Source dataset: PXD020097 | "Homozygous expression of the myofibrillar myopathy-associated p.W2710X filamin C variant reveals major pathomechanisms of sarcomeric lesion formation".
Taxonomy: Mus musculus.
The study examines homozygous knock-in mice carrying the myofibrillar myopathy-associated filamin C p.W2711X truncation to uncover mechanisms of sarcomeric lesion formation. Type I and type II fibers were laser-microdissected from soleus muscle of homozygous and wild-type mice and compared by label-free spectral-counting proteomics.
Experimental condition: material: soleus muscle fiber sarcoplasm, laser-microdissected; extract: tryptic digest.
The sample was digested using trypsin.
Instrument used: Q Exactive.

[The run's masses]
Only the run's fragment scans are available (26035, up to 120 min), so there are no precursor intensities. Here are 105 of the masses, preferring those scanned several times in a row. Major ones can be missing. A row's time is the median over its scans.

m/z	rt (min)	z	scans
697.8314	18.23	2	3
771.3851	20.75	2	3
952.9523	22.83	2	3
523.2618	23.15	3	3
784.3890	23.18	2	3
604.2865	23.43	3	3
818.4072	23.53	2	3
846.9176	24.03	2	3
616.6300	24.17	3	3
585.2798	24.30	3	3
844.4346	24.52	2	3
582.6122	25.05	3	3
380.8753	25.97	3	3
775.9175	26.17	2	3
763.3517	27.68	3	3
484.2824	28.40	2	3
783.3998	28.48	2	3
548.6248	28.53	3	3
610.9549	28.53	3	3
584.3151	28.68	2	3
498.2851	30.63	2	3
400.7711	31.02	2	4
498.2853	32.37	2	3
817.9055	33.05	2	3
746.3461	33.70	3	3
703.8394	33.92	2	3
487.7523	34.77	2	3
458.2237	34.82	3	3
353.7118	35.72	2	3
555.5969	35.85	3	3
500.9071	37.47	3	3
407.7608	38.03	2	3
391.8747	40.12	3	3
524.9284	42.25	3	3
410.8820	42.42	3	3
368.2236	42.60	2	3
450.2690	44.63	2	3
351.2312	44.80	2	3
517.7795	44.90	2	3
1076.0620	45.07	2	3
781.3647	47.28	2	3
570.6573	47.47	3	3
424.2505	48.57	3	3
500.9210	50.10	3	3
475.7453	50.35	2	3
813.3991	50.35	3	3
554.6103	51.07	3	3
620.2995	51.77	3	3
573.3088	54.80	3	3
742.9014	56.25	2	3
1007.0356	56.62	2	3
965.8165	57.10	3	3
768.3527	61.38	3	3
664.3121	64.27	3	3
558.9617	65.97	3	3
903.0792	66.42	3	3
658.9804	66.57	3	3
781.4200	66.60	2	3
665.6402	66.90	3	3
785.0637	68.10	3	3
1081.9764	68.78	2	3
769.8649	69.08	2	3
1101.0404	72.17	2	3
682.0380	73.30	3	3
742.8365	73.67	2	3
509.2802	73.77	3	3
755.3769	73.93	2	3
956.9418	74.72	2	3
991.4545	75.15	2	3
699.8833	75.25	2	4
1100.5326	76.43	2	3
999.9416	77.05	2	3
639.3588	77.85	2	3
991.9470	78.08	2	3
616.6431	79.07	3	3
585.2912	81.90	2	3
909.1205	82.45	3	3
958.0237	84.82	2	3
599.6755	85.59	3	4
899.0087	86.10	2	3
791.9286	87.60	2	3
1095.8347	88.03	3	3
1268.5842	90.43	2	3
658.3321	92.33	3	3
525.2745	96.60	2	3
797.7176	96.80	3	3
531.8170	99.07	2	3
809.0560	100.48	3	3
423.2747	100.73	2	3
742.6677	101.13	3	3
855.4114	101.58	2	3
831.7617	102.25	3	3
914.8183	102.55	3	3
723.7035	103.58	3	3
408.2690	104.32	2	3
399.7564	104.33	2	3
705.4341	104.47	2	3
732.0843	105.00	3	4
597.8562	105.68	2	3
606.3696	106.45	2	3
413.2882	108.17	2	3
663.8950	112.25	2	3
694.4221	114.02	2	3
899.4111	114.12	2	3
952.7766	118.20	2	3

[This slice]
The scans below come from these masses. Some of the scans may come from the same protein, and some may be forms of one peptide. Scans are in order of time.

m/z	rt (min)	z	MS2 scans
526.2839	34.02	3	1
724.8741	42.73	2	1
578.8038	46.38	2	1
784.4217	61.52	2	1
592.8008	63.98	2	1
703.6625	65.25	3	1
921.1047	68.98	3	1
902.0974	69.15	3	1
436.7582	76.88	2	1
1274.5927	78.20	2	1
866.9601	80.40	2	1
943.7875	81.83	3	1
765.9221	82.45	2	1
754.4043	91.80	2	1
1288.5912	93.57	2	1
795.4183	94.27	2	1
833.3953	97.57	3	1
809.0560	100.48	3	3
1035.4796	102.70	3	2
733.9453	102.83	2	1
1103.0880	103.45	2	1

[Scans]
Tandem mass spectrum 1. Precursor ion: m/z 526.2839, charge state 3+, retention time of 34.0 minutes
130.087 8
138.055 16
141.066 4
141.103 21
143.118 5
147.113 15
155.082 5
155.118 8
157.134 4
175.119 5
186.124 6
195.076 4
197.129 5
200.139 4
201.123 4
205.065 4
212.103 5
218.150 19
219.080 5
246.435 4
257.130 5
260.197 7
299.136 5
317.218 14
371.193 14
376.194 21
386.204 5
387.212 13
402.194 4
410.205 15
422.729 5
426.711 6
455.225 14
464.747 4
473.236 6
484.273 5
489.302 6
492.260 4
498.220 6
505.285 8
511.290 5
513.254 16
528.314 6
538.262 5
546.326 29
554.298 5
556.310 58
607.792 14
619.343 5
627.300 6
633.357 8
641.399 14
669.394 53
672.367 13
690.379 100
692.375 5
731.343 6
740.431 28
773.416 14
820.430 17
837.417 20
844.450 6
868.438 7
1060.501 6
Interpreted peaks:
| m/z | ion |
|---|---|
| 147.11 | y1 |
| 218.15 | y2 |
| 317.22 | y3 |
| 489.30 | y5 |
| 546.33 | y6 |
| 633.36 | y7 |
| 690.38 | y8 |
| 837.42 | y9 |
| 186.12 | b1 |
| 386.20 | b3 |
| 556.31 | b5 |
| 669.39 | b6 |
| 740.43 | b7 |
| 130.09 | y1-NH3 |
| 200.14 | y2-H2O |
| 201.12 | y2-NH3 |
| 528.31 | y6-H2O |
| 672.37 | y8-H2O |
| 773.42 | y9-CH4SO |
| 410.21 | y9-H2O 2+ |
| 844.45 | y10-CH4SO |
| 641.40 | a6 |
| 205.07 | internal-M[Oxidation]G |
| 219.08 | internal-AM[Oxidation] |
| 371.19 | internal-AEIG |
Proposed peptide: [Carbamidomethyl]-KAEIGIAM[Oxidation]GSGTAVAK
Probability correct: 70%
From: Sarcoplasmic/endoplasmic reticulum calcium ATPase 1 (Atp2a1, Q8R429) (or a close relative), if the peptide is right

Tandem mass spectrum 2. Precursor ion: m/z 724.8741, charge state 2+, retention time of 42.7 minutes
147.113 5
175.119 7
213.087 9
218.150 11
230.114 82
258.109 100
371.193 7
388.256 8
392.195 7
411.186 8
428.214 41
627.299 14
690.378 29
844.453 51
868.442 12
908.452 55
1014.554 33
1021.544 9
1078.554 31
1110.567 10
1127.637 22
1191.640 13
Interpreted peaks:
| m/z | ion |
|---|---|
| 147.11 | y1 |
| 218.15 | y2 |
| 388.26 | y4 |
| 690.38 | y8 |
| 908.45 | y10 |
| 1021.54 | y11 |
| 1078.55 | y12 |
| 1191.64 | y13 |
| 258.11 | b2 |
| 371.19 | b3 |
| 428.21 | b4 |
| 844.45 | y10-CH4SO |
| 1014.55 | y12-CH4SO |
| 1127.64 | y13-CH4SO |
| 230.11 | a2 |
Proposed peptide: [Carbamidomethyl]-AEIGIAM[Oxidation]GSGTAVAK
Probability correct: 65%
Other possibilities: AE[Carbamidomethyl]IGIAM[Oxidation]GSGTAVAK (10%)
From: Sarcoplasmic/endoplasmic reticulum calcium ATPase 1 (Atp2a1, Q8R429) (or a close relative), if the peptide is right

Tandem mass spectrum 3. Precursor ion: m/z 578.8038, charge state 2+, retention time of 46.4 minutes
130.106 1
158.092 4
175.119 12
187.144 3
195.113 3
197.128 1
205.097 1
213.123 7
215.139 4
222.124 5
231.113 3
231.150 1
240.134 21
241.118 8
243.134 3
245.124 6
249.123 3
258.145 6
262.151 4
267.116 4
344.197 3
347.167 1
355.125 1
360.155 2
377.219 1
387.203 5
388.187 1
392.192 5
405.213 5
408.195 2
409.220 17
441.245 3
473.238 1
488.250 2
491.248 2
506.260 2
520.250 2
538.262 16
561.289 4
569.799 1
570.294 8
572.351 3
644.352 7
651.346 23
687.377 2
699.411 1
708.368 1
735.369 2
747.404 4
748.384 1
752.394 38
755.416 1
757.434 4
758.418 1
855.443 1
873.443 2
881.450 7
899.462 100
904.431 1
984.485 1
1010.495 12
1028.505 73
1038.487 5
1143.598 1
Interpreted peaks:
| m/z | ion |
|---|---|
| 175.12 | y1 |
| 262.15 | y2 |
| 409.22 | y3 |
| 538.26 | y4 |
| 651.35 | y5 |
| 752.39 | y6 |
| 899.46 | y7 |
| 1028.51 | y8 |
| 258.15 | b2 |
| 405.21 | b3 |
| 506.26 | b4 |
| 748.38 | b6 |
| 158.09 | y1-NH3 |
| 245.12 | y2-NH3 |
| 392.19 | y3-NH3 |
| 520.25 | y4-H2O |
| 735.37 | y6-NH3 |
| 881.45 | y7-H2O |
| 1010.50 | y8-H2O |
| 240.13 | b2-H2O |
| 241.12 | b2-NH3 |
| 387.20 | b3-H2O |
| 388.19 | b3-NH3 |
| 488.25 | b4-H2O |
| 377.22 | a3 |
| 569.80 | prec-H2O 2+ |
| 570.29 | prec-NH3 2+ |
| 187.14 | internal-TL-CO |
| 197.13 | internal-TL-H2O |
| 215.14 | internal-TL |
| 231.11 | internal-FT-H2O |
| 243.13 | internal-LE |
| 249.12 | internal-FT |
| 491.25 | internal-EFTL |
Proposed peptide: KEFTLEFSR
Probability correct: 99%
From: Sarcoplasmic/endoplasmic reticulum calcium ATPase 1 (Atp2a1, Q8R429) (or a close relative)

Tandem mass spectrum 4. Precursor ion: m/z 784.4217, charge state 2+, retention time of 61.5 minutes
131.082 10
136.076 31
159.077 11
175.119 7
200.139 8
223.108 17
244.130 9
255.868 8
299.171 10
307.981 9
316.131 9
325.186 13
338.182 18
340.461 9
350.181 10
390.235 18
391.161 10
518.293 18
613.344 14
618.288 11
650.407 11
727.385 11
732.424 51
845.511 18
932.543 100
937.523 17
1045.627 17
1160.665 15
Interpreted peaks:
| m/z | ion |
|---|---|
| 390.24 | y3 |
| 518.29 | y4 |
| 732.42 | y6 |
| 845.51 | y7 |
| 932.54 | y8 |
| 1045.63 | y9 |
| 159.08 | b2 |
| 391.16 | b4-H2O |
| 618.29 | b6-H2O |
| 131.08 | a2 |
| 244.13 | internal-K[Formyl]S |
| 136.08 | immonium Y |
Proposed peptide: SASYNLSLTLQK[Formyl]SK
Probability correct: 70%
Other possibilities: SASYNLSLTLQKS[Formyl]K (10%)
From: LIM domain-binding protein 3 (Ldb3, Q9JKS4)

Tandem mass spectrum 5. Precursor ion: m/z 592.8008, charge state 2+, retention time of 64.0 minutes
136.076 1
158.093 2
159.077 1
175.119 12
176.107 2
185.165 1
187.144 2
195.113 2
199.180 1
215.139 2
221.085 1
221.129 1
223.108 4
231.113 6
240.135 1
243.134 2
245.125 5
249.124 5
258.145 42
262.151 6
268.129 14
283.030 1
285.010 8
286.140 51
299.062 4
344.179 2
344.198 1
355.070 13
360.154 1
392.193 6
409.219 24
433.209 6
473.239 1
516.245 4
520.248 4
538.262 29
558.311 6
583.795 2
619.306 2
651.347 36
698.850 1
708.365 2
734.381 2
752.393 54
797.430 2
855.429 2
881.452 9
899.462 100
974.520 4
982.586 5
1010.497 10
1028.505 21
Relative to scan 3, the neutral mass is about 27.99 Da heavier. The peaks in common include that scan's y1, y2, y3, y4, y5, y6, y7 and y8. Shifted by that mass: scan 3's b2 to 286.14, b3 to 433.21.
Interpreted peaks:
| m/z | ion |
|---|---|
| 175.12 | y1 |
| 262.15 | y2 |
| 409.22 | y3 |
| 538.26 | y4 |
| 651.35 | y5 |
| 752.39 | y6 |
| 899.46 | y7 |
| 1028.51 | y8 |
| 286.14 | b2 |
| 433.21 | b3 |
| 158.09 | y1-NH3 |
| 245.13 | y2-NH3 |
| 392.19 | y3-NH3 |
| 520.25 | y4-H2O |
| 734.38 | y6-H2O |
| 881.45 | y7-H2O |
| 268.13 | b2-H2O |
| 516.25 | b4-H2O |
| 258.15 | a2 |
| 583.80 | prec-H2O 2+ |
| 187.14 | internal-TL-CO |
| 215.14 | internal-TL |
| 221.13 | internal-FT-CO |
| 231.11 | internal-FT-H2O |
| 243.13 | internal-LE |
| 249.12 | internal-FT |
| 344.18 | internal-TLE |
Proposed peptide: K[Formyl]EFTLEFSR
Probability correct: 85%
From: Sarcoplasmic/endoplasmic reticulum calcium ATPase 1 (Atp2a1, Q8R429) (or a close relative)

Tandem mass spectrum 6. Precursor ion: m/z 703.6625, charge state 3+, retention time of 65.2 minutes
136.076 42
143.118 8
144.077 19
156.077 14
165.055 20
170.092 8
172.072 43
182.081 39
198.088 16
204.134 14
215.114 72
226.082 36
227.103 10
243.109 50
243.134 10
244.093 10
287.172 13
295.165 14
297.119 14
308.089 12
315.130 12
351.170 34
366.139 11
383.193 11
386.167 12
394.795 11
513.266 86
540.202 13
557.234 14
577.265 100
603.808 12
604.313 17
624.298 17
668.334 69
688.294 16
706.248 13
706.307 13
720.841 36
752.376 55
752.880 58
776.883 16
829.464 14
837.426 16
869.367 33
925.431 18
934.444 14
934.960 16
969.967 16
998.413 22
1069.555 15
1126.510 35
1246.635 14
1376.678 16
Interpreted peaks:
| m/z | ion |
|---|---|
| 204.13 | y2 |
| 351.17 | y3 |
| 577.27 | y5 |
| 706.31 | y6 |
| 869.37 | y7 |
| 998.41 | y8 |
| 1126.51 | y9 |
| 776.88 | y13 2+ |
| 172.07 | b1 |
| 243.11 | b2 |
| 557.23 | b5 |
| 287.17 | y3-CH4SO |
| 513.27 | y5-CH4SO |
| 688.29 | y6-H2O |
| 1246.64 | y11-CH4SO |
| 925.43 | y16-NH3 2+ |
| 226.08 | b2-NH3 |
| 540.20 | b5-NH3 |
| 144.08 | a1 |
| 215.11 | a2 |
| 227.10 | internal-EP |
| 243.13 | internal-IE |
| 244.09 | internal-EN |
| 297.12 | internal-AEN-H2O |
| 315.13 | internal-AEN |
| 386.17 | internal-AENA |
| 136.08 | immonium Y |
Proposed peptide: [Carbamidomethyl]-NAENAIEALKEYEPEM[Oxidation]GK
Probability correct: 80%
From: Sarcoplasmic/endoplasmic reticulum calcium ATPase 1 (Atp2a1, Q8R429) (or a close relative), if the peptide is right

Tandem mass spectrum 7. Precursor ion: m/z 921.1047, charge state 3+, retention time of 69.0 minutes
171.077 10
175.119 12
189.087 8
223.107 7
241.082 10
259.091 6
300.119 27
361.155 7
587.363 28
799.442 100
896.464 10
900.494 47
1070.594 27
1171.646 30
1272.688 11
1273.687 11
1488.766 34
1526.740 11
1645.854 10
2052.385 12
Interpreted peaks:
| m/z | ion |
|---|---|
| 175.12 | y1 |
| 587.36 | y4 |
| 799.44 | y6 |
| 900.49 | y7 |
| 1070.59 | y9 |
| 1171.65 | y10 |
| 1272.69 | y11 |
| 1488.77 | y13 |
| 896.46 | y16 2+ |
| 189.09 | b2 |
| 171.08 | b2-H2O |
| 300.12 | b3-H2O |
| 241.08 | internal-EE-H2O |
| 259.09 | internal-EE |
| 361.16 | internal-C[Carbamidomethyl]LS |
| 1273.69 | y11 M+1 |
Proposed peptide: STEEC[Carbamidomethyl]LSYFGVSETTGLTPDQVK[Carbamidomethyl]R
Probability correct: 35%
From: Sarcoplasmic/endoplasmic reticulum calcium ATPase 1 (Atp2a1, Q8R429), if the peptide is right

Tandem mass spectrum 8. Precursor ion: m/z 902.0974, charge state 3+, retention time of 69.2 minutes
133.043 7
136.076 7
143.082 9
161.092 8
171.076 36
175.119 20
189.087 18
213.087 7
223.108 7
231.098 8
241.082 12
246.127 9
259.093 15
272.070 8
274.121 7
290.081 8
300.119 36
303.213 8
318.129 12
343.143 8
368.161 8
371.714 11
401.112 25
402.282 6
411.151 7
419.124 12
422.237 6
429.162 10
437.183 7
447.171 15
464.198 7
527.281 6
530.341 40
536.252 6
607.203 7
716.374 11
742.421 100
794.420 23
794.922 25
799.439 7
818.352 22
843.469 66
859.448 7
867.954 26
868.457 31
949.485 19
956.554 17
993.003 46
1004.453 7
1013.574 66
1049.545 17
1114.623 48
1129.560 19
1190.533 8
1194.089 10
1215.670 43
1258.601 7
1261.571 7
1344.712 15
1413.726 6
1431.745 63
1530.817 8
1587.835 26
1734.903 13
Interpreted peaks:
| m/z | ion |
|---|---|
| 175.12 | y1 |
| 303.21 | y2 |
| 402.28 | y3 |
| 530.34 | y4 |
| 742.42 | y6 |
| 371.71 | y6 2+ |
| 843.47 | y7 |
| 422.24 | y7 2+ |
| 956.55 | y8 |
| 1013.57 | y9 |
| 1114.62 | y10 |
| 1215.67 | y11 |
| 1344.71 | y12 |
| 1431.75 | y13 |
| 716.37 | y13 2+ |
| 1530.82 | y14 |
| 1587.84 | y15 |
| 794.42 | y15 2+ |
| 1734.90 | y16 |
| 867.95 | y16 2+ |
| 949.49 | y17 2+ |
| 993.00 | y18 2+ |
| 1049.55 | y19 2+ |
| 1129.56 | y20 2+ |
| 1194.09 | y21 2+ |
| 1258.60 | y22 2+ |
| 189.09 | b2 |
| 318.13 | b3 |
| 447.17 | b4 |
| 607.20 | b5 |
| 1413.73 | y13-H2O |
| 859.45 | y16-NH3 2+ |
| 171.08 | b2-H2O |
| 300.12 | b3-H2O |
| 429.16 | b4-H2O |
| 161.09 | a2 |
| 213.09 | internal-PD |
| 231.10 | internal-TE |
| 241.08 | internal-EE-H2O |
| 246.13 | internal-C[Carbamidomethyl]L-CO |
| 259.09 | internal-EE |
| 272.07 | internal-EC[Carbamidomethyl]-H2O |
| 274.12 | internal-C[Carbamidomethyl]L |
| 290.08 | internal-EC[Carbamidomethyl] |
| 368.16 | internal-YFG |
| 401.11 | internal-EEC[Carbamidomethyl]-H2O |
| 419.12 | internal-EEC[Carbamidomethyl] |
| 133.04 | immonium C(cam) |
| 136.08 | immonium Y |
| 794.92 | y15 2+ M+1 |
| 868.46 | y16 2+ M+1 |
Proposed peptide: STEEC[Carbamidomethyl]LSYFGVSETTGLTPDQVKR
Probability correct: 99%
From: Sarcoplasmic/endoplasmic reticulum calcium ATPase 1 (Atp2a1, Q8R429)

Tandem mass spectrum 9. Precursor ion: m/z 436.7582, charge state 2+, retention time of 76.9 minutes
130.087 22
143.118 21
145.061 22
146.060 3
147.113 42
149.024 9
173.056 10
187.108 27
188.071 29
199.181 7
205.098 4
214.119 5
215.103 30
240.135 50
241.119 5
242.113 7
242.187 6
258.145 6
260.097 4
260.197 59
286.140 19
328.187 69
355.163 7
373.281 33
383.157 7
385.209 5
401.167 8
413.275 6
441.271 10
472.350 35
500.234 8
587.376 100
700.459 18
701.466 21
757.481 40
Interpreted peaks:
| m/z | ion |
|---|---|
| 147.11 | y1 |
| 260.20 | y2 |
| 373.28 | y3 |
| 587.38 | y5 |
| 286.14 | b3 |
| 385.21 | b4 |
| 500.23 | b5 |
| 130.09 | y1-NH3 |
| 242.19 | y2-H2O |
| 258.15 | a3 |
| 328.19 | internal-VDI |
| 441.27 | internal-VDIL |
Proposed peptide: EGVVDILK
Probability correct: 80%
From: Tyrosine-protein phosphatase non-receptor type 5 (Ptpn5, P54830), if the peptide is right

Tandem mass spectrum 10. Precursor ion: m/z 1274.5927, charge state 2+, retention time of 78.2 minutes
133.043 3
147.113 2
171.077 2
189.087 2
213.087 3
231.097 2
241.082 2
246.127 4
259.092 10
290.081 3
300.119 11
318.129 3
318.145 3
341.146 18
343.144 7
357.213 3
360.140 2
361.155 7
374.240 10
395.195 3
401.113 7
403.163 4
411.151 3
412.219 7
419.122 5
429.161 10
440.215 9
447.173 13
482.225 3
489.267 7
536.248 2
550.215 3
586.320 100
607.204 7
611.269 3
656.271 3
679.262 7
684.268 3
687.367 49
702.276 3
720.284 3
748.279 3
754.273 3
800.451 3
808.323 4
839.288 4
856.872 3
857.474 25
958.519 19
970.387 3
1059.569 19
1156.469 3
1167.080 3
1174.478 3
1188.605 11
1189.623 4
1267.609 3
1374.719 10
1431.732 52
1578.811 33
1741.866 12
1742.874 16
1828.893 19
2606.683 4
Compared with scan 8, this peptide measures about 156.10 Da lighter. The peaks in common include scan 8's b2, b3, b4 and b5. Shifted by that mass: that scan's y2 to 147.11 (y1 here), y4 to 374.24 (y3 here), y6 to 586.32 (y5 here), y7 to 687.37 (y6 here), y8 to 800.45 (y7 here).
Interpreted peaks:
| m/z | ion |
|---|---|
| 147.11 | y1 |
| 374.24 | y3 |
| 489.27 | y4 |
| 586.32 | y5 |
| 687.37 | y6 |
| 800.45 | y7 |
| 857.47 | y8 |
| 958.52 | y9 |
| 1059.57 | y10 |
| 1188.61 | y11 |
| 1374.72 | y13 |
| 1431.73 | y14 |
| 1578.81 | y15 |
| 1741.87 | y16 |
| 1828.89 | y17 |
| 189.09 | b2 |
| 318.13 | b3 |
| 447.17 | b4 |
| 607.20 | b5 |
| 720.28 | b6 |
| 970.39 | b8 |
| 1174.48 | b10 |
| 357.21 | y3-NH3 |
| 171.08 | b2-H2O |
| 300.12 | b3-H2O |
| 429.16 | b4-H2O |
| 702.28 | b6-H2O |
| 1156.47 | b10-H2O |
| 213.09 | internal-PD |
| 231.10 | internal-TE |
| 241.08 | internal-EE-H2O |
| 259.09 | internal-EE |
| 290.08 | internal-EC[Carbamidomethyl] |
| 341.15 | internal-PDQ |
| 343.14 | internal-C[Carbamidomethyl]LS-H2O |
| 360.14 | internal-TEE |
| 361.16 | internal-C[Carbamidomethyl]LS |
| 401.11 | internal-EEC[Carbamidomethyl]-H2O |
| 403.16 | internal-EC[Carbamidomethyl]L |
| 419.12 | internal-EEC[Carbamidomethyl] |
| 440.22 | internal-PDQV |
| 133.04 | immonium C(cam) |
| 1742.87 | y16 M+1 |
Proposed peptide: STEEC[Carbamidomethyl]LSYFGVSETTGLTPDQVK
Probability correct: 99%
From: Sarcoplasmic/endoplasmic reticulum calcium ATPase 1 (Atp2a1, Q8R429)

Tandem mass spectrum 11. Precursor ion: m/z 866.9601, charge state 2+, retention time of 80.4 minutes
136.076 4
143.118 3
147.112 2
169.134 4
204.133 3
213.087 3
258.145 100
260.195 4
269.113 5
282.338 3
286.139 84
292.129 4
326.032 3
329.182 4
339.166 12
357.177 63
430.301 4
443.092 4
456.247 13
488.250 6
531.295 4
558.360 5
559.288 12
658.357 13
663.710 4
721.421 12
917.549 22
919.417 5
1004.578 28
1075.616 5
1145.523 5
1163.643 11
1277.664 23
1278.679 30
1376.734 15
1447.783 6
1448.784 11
Interpreted peaks:
| m/z | ion |
|---|---|
| 147.11 | y1 |
| 260.20 | y2 |
| 430.30 | y4 |
| 558.36 | y5 |
| 721.42 | y6 |
| 917.55 | y8 |
| 1004.58 | y9 |
| 1075.62 | y10 |
| 1277.66 | y12 |
| 1376.73 | y13 |
| 1447.78 | y14 |
| 286.14 | b2 |
| 357.18 | b3 |
| 456.25 | b4 |
| 339.17 | b3-H2O |
| 258.15 | a2 |
| 329.18 | a3 |
| 292.13 | internal-YQ |
| 488.25 | internal-PVYQ |
| 559.29 | internal-PVYQA |
| 658.36 | internal-PVYQAV |
| 136.08 | immonium Y |
Proposed peptide: [Carbamidomethyl]-DLAVDSASPVYQAVIK
Probability correct: 65%
Other possibilities: D[Carbamidomethyl]LAVDSASPVYQAVIK (5%)
From: LIM domain-binding protein 3 (Ldb3, Q9JKS4), if the peptide is right

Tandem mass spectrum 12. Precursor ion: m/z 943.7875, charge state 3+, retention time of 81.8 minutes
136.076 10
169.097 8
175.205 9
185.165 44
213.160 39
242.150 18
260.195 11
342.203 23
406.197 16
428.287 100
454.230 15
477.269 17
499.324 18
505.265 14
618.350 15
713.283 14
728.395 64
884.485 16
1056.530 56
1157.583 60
Interpreted peaks:
| m/z | ion |
|---|---|
| 260.20 | y2 |
| 428.29 | y4 |
| 499.32 | y5 |
| 728.40 | y7 |
| 884.49 | y9 |
| 1056.53 | y11 |
| 1157.58 | y12 |
| 213.16 | b2 |
| 342.20 | b3 |
| 505.27 | b4 |
| 618.35 | b5 |
| 185.17 | a2 |
| 477.27 | a4 |
| 169.10 | internal-AP |
| 242.15 | internal-LQ |
| 406.20 | internal-EYL |
| 136.08 | immonium Y |
Proposed peptide: IVEYLQSYDEITAM[Oxidation]TGDGVNDAPALK
Probability correct: 90%
From: Sarcoplasmic/endoplasmic reticulum calcium ATPase 1 (Atp2a1, Q8R429)

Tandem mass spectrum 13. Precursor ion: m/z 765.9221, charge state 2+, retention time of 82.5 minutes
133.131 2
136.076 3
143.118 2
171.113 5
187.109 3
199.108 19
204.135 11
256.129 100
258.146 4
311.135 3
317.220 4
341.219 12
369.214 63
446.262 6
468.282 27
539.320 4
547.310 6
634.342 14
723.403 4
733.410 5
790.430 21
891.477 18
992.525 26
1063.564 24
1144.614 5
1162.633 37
Interpreted peaks:
| m/z | ion |
|---|---|
| 204.14 | y2 |
| 317.22 | y3 |
| 446.26 | y4 |
| 547.31 | y5 |
| 634.34 | y6 |
| 733.41 | y7 |
| 790.43 | y8 |
| 891.48 | y9 |
| 992.53 | y10 |
| 1063.56 | y11 |
| 1162.63 | y12 |
| 199.11 | b2 |
| 256.13 | b3 |
| 369.21 | b4 |
| 468.28 | b5 |
| 539.32 | b6 |
| 187.11 | y2-NH3 |
| 1144.61 | y12-H2O |
| 723.40 | b8-H2O |
| 171.11 | a2 |
| 341.22 | a4 |
| 258.15 | internal-TGV |
Proposed peptide: [Formyl]-AVGIVATTGVSTEIGK
Probability correct: 90%
From: Sarcoplasmic/endoplasmic reticulum calcium ATPase 1 (Atp2a1, Q8R429)

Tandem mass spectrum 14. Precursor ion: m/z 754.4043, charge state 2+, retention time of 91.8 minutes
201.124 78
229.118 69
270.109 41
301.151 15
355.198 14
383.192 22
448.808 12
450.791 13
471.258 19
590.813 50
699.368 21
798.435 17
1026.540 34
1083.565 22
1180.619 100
Interpreted peaks:
| m/z | ion |
|---|---|
| 301.15 | y3 |
| 471.26 | y5 |
| 699.37 | y7 |
| 798.44 | y8 |
| 1026.54 | y10 |
| 1083.57 | y11 |
| 1180.62 | y12 |
| 590.81 | y12 2+ |
| 229.12 | b2 |
| 383.19 | y4-NH3 |
| 201.12 | a2 |
| 270.11 | internal-PGD |
Proposed peptide: DIVPGDIVEVAVGD[Dehydrated]K
Probability correct: 85%
From: Sarcoplasmic/endoplasmic reticulum calcium ATPase 1 (Atp2a1, Q8R429) (or a close relative)

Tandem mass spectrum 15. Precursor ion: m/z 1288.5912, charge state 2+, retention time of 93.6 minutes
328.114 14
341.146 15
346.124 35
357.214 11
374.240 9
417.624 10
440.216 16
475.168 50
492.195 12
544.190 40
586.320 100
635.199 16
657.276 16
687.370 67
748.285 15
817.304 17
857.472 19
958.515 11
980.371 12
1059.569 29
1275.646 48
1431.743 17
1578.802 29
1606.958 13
Compared with scan 10, the neutral mass is about 28.00 Da heavier. The peaks in common include scan 10's y3, y5, y6, y8, y9, y10, y14 and y15. Shifted by that mass: scan 10's b3 to 346.12, b4 to 475.17, b5 to 635.20, b6 to 748.29.
Interpreted peaks:
| m/z | ion |
|---|---|
| 374.24 | y3 |
| 586.32 | y5 |
| 687.37 | y6 |
| 857.47 | y8 |
| 958.52 | y9 |
| 1059.57 | y10 |
| 1275.65 | y12 |
| 1431.74 | y14 |
| 1578.80 | y15 |
| 346.12 | b3 |
| 475.17 | b4 |
| 635.20 | b5 |
| 748.29 | b6 |
| 357.21 | y3-NH3 |
| 328.11 | b3-H2O |
| 817.30 | b7-H2O |
| 980.37 | b8-H2O |
| 341.15 | internal-PDQ |
| 440.22 | internal-PDQV |
Proposed peptide: [Formyl]-STEEC[Carbamidomethyl]LSYFGVSETTGLTPDQVK
Probability correct: 90%
From: Sarcoplasmic/endoplasmic reticulum calcium ATPase 1 (Atp2a1, Q8R429)

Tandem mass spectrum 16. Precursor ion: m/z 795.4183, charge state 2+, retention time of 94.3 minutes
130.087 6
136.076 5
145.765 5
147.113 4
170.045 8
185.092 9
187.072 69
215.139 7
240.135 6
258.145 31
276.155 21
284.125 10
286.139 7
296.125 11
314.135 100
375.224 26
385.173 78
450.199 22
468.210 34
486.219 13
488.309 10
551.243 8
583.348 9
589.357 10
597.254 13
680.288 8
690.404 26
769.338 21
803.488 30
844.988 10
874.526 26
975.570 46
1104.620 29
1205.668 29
Interpreted peaks:
| m/z | ion |
|---|---|
| 147.11 | y1 |
| 276.16 | y2 |
| 375.22 | y3 |
| 488.31 | y4 |
| 589.36 | y5 |
| 690.40 | y6 |
| 803.49 | y7 |
| 874.53 | y8 |
| 975.57 | y9 |
| 1104.62 | y10 |
| 1205.67 | y11 |
| 185.09 | b2 |
| 314.14 | b3 |
| 385.17 | b4 |
| 486.22 | b5 |
| 130.09 | y1-NH3 |
| 258.15 | y2-H2O |
| 296.13 | b3-H2O |
| 468.21 | b5-H2O |
| 597.25 | b6-H2O |
| 769.34 | b8-H2O |
| 286.14 | a3 |
| 187.07 | internal-GE |
| 215.14 | internal-LT |
Proposed peptide: [Formyl]-VGEATETALTTLVEK
Probability correct: 90%
From: Sarcoplasmic/endoplasmic reticulum calcium ATPase 1 (Atp2a1, Q8R429)

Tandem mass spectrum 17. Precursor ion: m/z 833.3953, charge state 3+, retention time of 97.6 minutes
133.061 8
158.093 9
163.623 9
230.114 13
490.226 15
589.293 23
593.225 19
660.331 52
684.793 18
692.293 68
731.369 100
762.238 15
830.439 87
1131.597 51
Interpreted peaks:
| m/z | ion |
|---|---|
| 490.23 | y4 |
| 589.29 | y5 |
| 660.33 | y6 |
| 731.37 | y7 |
| 830.44 | y8 |
| 1131.60 | y11 |
| 230.11 | b2 |
| 593.23 | b5 |
| 692.29 | b6 |
| 158.09 | y1-NH3 |
Proposed peptide: [Carbamidomethyl]-TASEM[Oxidation]VLADDNFSTIVAAVEEGR
Probability correct: 35%
From: Sarcoplasmic/endoplasmic reticulum calcium ATPase 1 (Atp2a1, Q8R429) (or a close relative), if the peptide is right

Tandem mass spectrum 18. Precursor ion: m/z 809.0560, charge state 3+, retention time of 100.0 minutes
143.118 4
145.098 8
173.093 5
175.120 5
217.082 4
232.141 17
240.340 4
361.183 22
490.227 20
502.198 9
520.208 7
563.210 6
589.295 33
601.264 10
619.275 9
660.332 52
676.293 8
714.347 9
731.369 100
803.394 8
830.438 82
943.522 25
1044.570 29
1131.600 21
Interpreted peaks:
| m/z | ion |
|---|---|
| 175.12 | y1 |
| 232.14 | y2 |
| 361.18 | y3 |
| 490.23 | y4 |
| 589.30 | y5 |
| 660.33 | y6 |
| 731.37 | y7 |
| 830.44 | y8 |
| 943.52 | y9 |
| 1044.57 | y10 |
| 1131.60 | y11 |
| 173.09 | b2 |
| 520.21 | b5 |
| 619.28 | b6 |
| 803.39 | b8 |
| 502.20 | b5-H2O |
| 601.26 | b6-H2O |
| 714.35 | b7-H2O |
| 145.10 | a2 |
| 217.08 | internal-SE |
Proposed peptide: TASEMVLADDNFSTIVAAVEEGR
Probability correct: 99%
From: Sarcoplasmic/endoplasmic reticulum calcium ATPase 1 (Atp2a1, Q8R429) (or a close relative)

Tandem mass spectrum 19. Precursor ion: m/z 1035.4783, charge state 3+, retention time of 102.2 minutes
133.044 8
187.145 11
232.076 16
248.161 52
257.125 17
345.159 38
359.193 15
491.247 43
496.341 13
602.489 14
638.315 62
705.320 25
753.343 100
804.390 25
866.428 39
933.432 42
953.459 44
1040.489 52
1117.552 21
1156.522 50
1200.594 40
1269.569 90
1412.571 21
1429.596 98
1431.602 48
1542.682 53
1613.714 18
Interpreted peaks:
| m/z | ion |
|---|---|
| 248.16 | y2 |
| 491.25 | y4 |
| 638.32 | y5 |
| 753.34 | y6 |
| 866.43 | y7 |
| 953.46 | y8 |
| 1040.49 | y9 |
| 1269.57 | y11 |
| 1429.60 | y12 |
| 1542.68 | y13 |
| 1613.71 | y14 |
| 257.13 | b3 |
| 705.32 | b7 |
| 804.39 | b8 |
| 933.43 | b9 |
| 1117.55 | b11 |
| 359.19 | y3-H2O |
| 1412.57 | y12-NH3 |
| 1200.59 | b12-H2O |
| 232.08 | internal-C[Carbamidomethyl]A |
| 345.16 | internal-IC[Carbamidomethyl]A |
| 133.04 | immonium C(cam) |
Proposed peptide: AGQYDGLVELATIC[Carbamidomethyl]ALC[Carbamidomethyl]NDSSLDFNETK
Probability correct: 99%
From: Sarcoplasmic/endoplasmic reticulum calcium ATPase 1 (Atp2a1, Q8R429)

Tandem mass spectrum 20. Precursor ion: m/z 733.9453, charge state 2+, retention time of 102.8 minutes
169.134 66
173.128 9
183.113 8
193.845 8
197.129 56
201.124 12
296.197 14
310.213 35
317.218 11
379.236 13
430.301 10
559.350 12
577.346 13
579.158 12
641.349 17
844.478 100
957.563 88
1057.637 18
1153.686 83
Interpreted peaks: no ion series assigned
Proposed peptide: not identified

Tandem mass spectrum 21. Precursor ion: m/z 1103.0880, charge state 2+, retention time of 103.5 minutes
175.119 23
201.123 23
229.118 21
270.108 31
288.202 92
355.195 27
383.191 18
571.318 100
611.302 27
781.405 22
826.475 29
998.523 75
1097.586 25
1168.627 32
Interpreted peaks:
| m/z | ion |
|---|---|
| 175.12 | y1 |
| 288.20 | y2 |
| 571.32 | y5 |
| 826.48 | y7 |
| 998.52 | y9 |
| 1097.59 | y10 |
| 1168.63 | y11 |
| 229.12 | b2 |
| 201.12 | a2 |
| 270.11 | internal-PGD |
| 383.19 | internal-PGDI |
| 611.30 | internal-PGDIVE |
Proposed peptide: DIVPGDIVEVAVGDK[Formyl]VPADIR
Probability correct: 20%
Other possibilities: DIVPGDIVEVAVGDK[Formyl]VPADLR (20%)
From: Sarcoplasmic/endoplasmic reticulum calcium ATPase 1 (Atp2a1, Q8R429) (or a close relative), if the peptide is right

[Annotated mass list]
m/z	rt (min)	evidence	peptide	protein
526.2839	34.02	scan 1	[Carbamidomethyl]-KAEIGIAM[Oxidation]GSGTAVAK (uncertain)	Atp2a1 (or a close relative), if the peptide is right
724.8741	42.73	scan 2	[Carbamidomethyl]-AEIGIAM[Oxidation]GSGTAVAK (uncertain)	Atp2a1 (or a close relative), if the peptide is right
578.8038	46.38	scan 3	KEFTLEFSR	Atp2a1 (or a close relative)
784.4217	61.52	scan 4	SASYNLSLTLQK[Formyl]SK (site uncertain)	Ldb3
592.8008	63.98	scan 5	K[Formyl]EFTLEFSR	Atp2a1 (or a close relative)
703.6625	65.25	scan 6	[Carbamidomethyl]-NAENAIEALKEYEPEM[Oxidation]GK (uncertain)	Atp2a1 (or a close relative), if the peptide is right
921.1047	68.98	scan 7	STEEC[Carbamidomethyl]LSYFGVSETTGLTPDQVK[Carbamidomethyl]R (only a guess)	Atp2a1, if the peptide is right
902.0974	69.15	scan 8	STEEC[Carbamidomethyl]LSYFGVSETTGLTPDQVKR	Atp2a1
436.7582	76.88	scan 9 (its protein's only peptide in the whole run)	EGVVDILK (uncertain)	Ptpn5, if the peptide is right (rests on one peptide)
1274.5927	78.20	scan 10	STEEC[Carbamidomethyl]LSYFGVSETTGLTPDQVK	Atp2a1
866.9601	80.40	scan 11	[Carbamidomethyl]-DLAVDSASPVYQAVIK (uncertain)	Ldb3, if the peptide is right
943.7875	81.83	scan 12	IVEYLQSYDEITAM[Oxidation]TGDGVNDAPALK	Atp2a1
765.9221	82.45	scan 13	[Formyl]-AVGIVATTGVSTEIGK	Atp2a1
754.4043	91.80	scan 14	DIVPGDIVEVAVGD[Dehydrated]K	Atp2a1 (or a close relative)
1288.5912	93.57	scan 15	[Formyl]-STEEC[Carbamidomethyl]LSYFGVSETTGLTPDQVK	Atp2a1
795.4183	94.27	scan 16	[Formyl]-VGEATETALTTLVEK	Atp2a1
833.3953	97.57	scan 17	[Carbamidomethyl]-TASEM[Oxidation]VLADDNFSTIVAAVEEGR (only a guess)	Atp2a1 (or a close relative), if the peptide is right
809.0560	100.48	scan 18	TASEMVLADDNFSTIVAAVEEGR	Atp2a1 (or a close relative)
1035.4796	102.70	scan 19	AGQYDGLVELATIC[Carbamidomethyl]ALC[Carbamidomethyl]NDSSLDFNETK	Atp2a1
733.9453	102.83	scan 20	unknown	-
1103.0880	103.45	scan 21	DIVPGDIVEVAVGDK[Formyl]VPADIR (only a guess)	Atp2a1 (or a close relative), if the peptide is right

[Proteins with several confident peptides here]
- Scans 3, 5, 8, 10, 12, 13, 14, 15, 16, 18 and 19: 9 peptides of Sarcoplasmic/endoplasmic reticulum calcium ATPase 1 (Atp2a1, Q8R429). These scans cover residues 8-31, 144-158, 219-234, 404-431, 437-451, 481-489, 687-712 and 729-751 of its 994 residues. 3 of the peptides could also come from a close relative. Scans 1, 2, 6, 7, 17 and 21 may belong here too.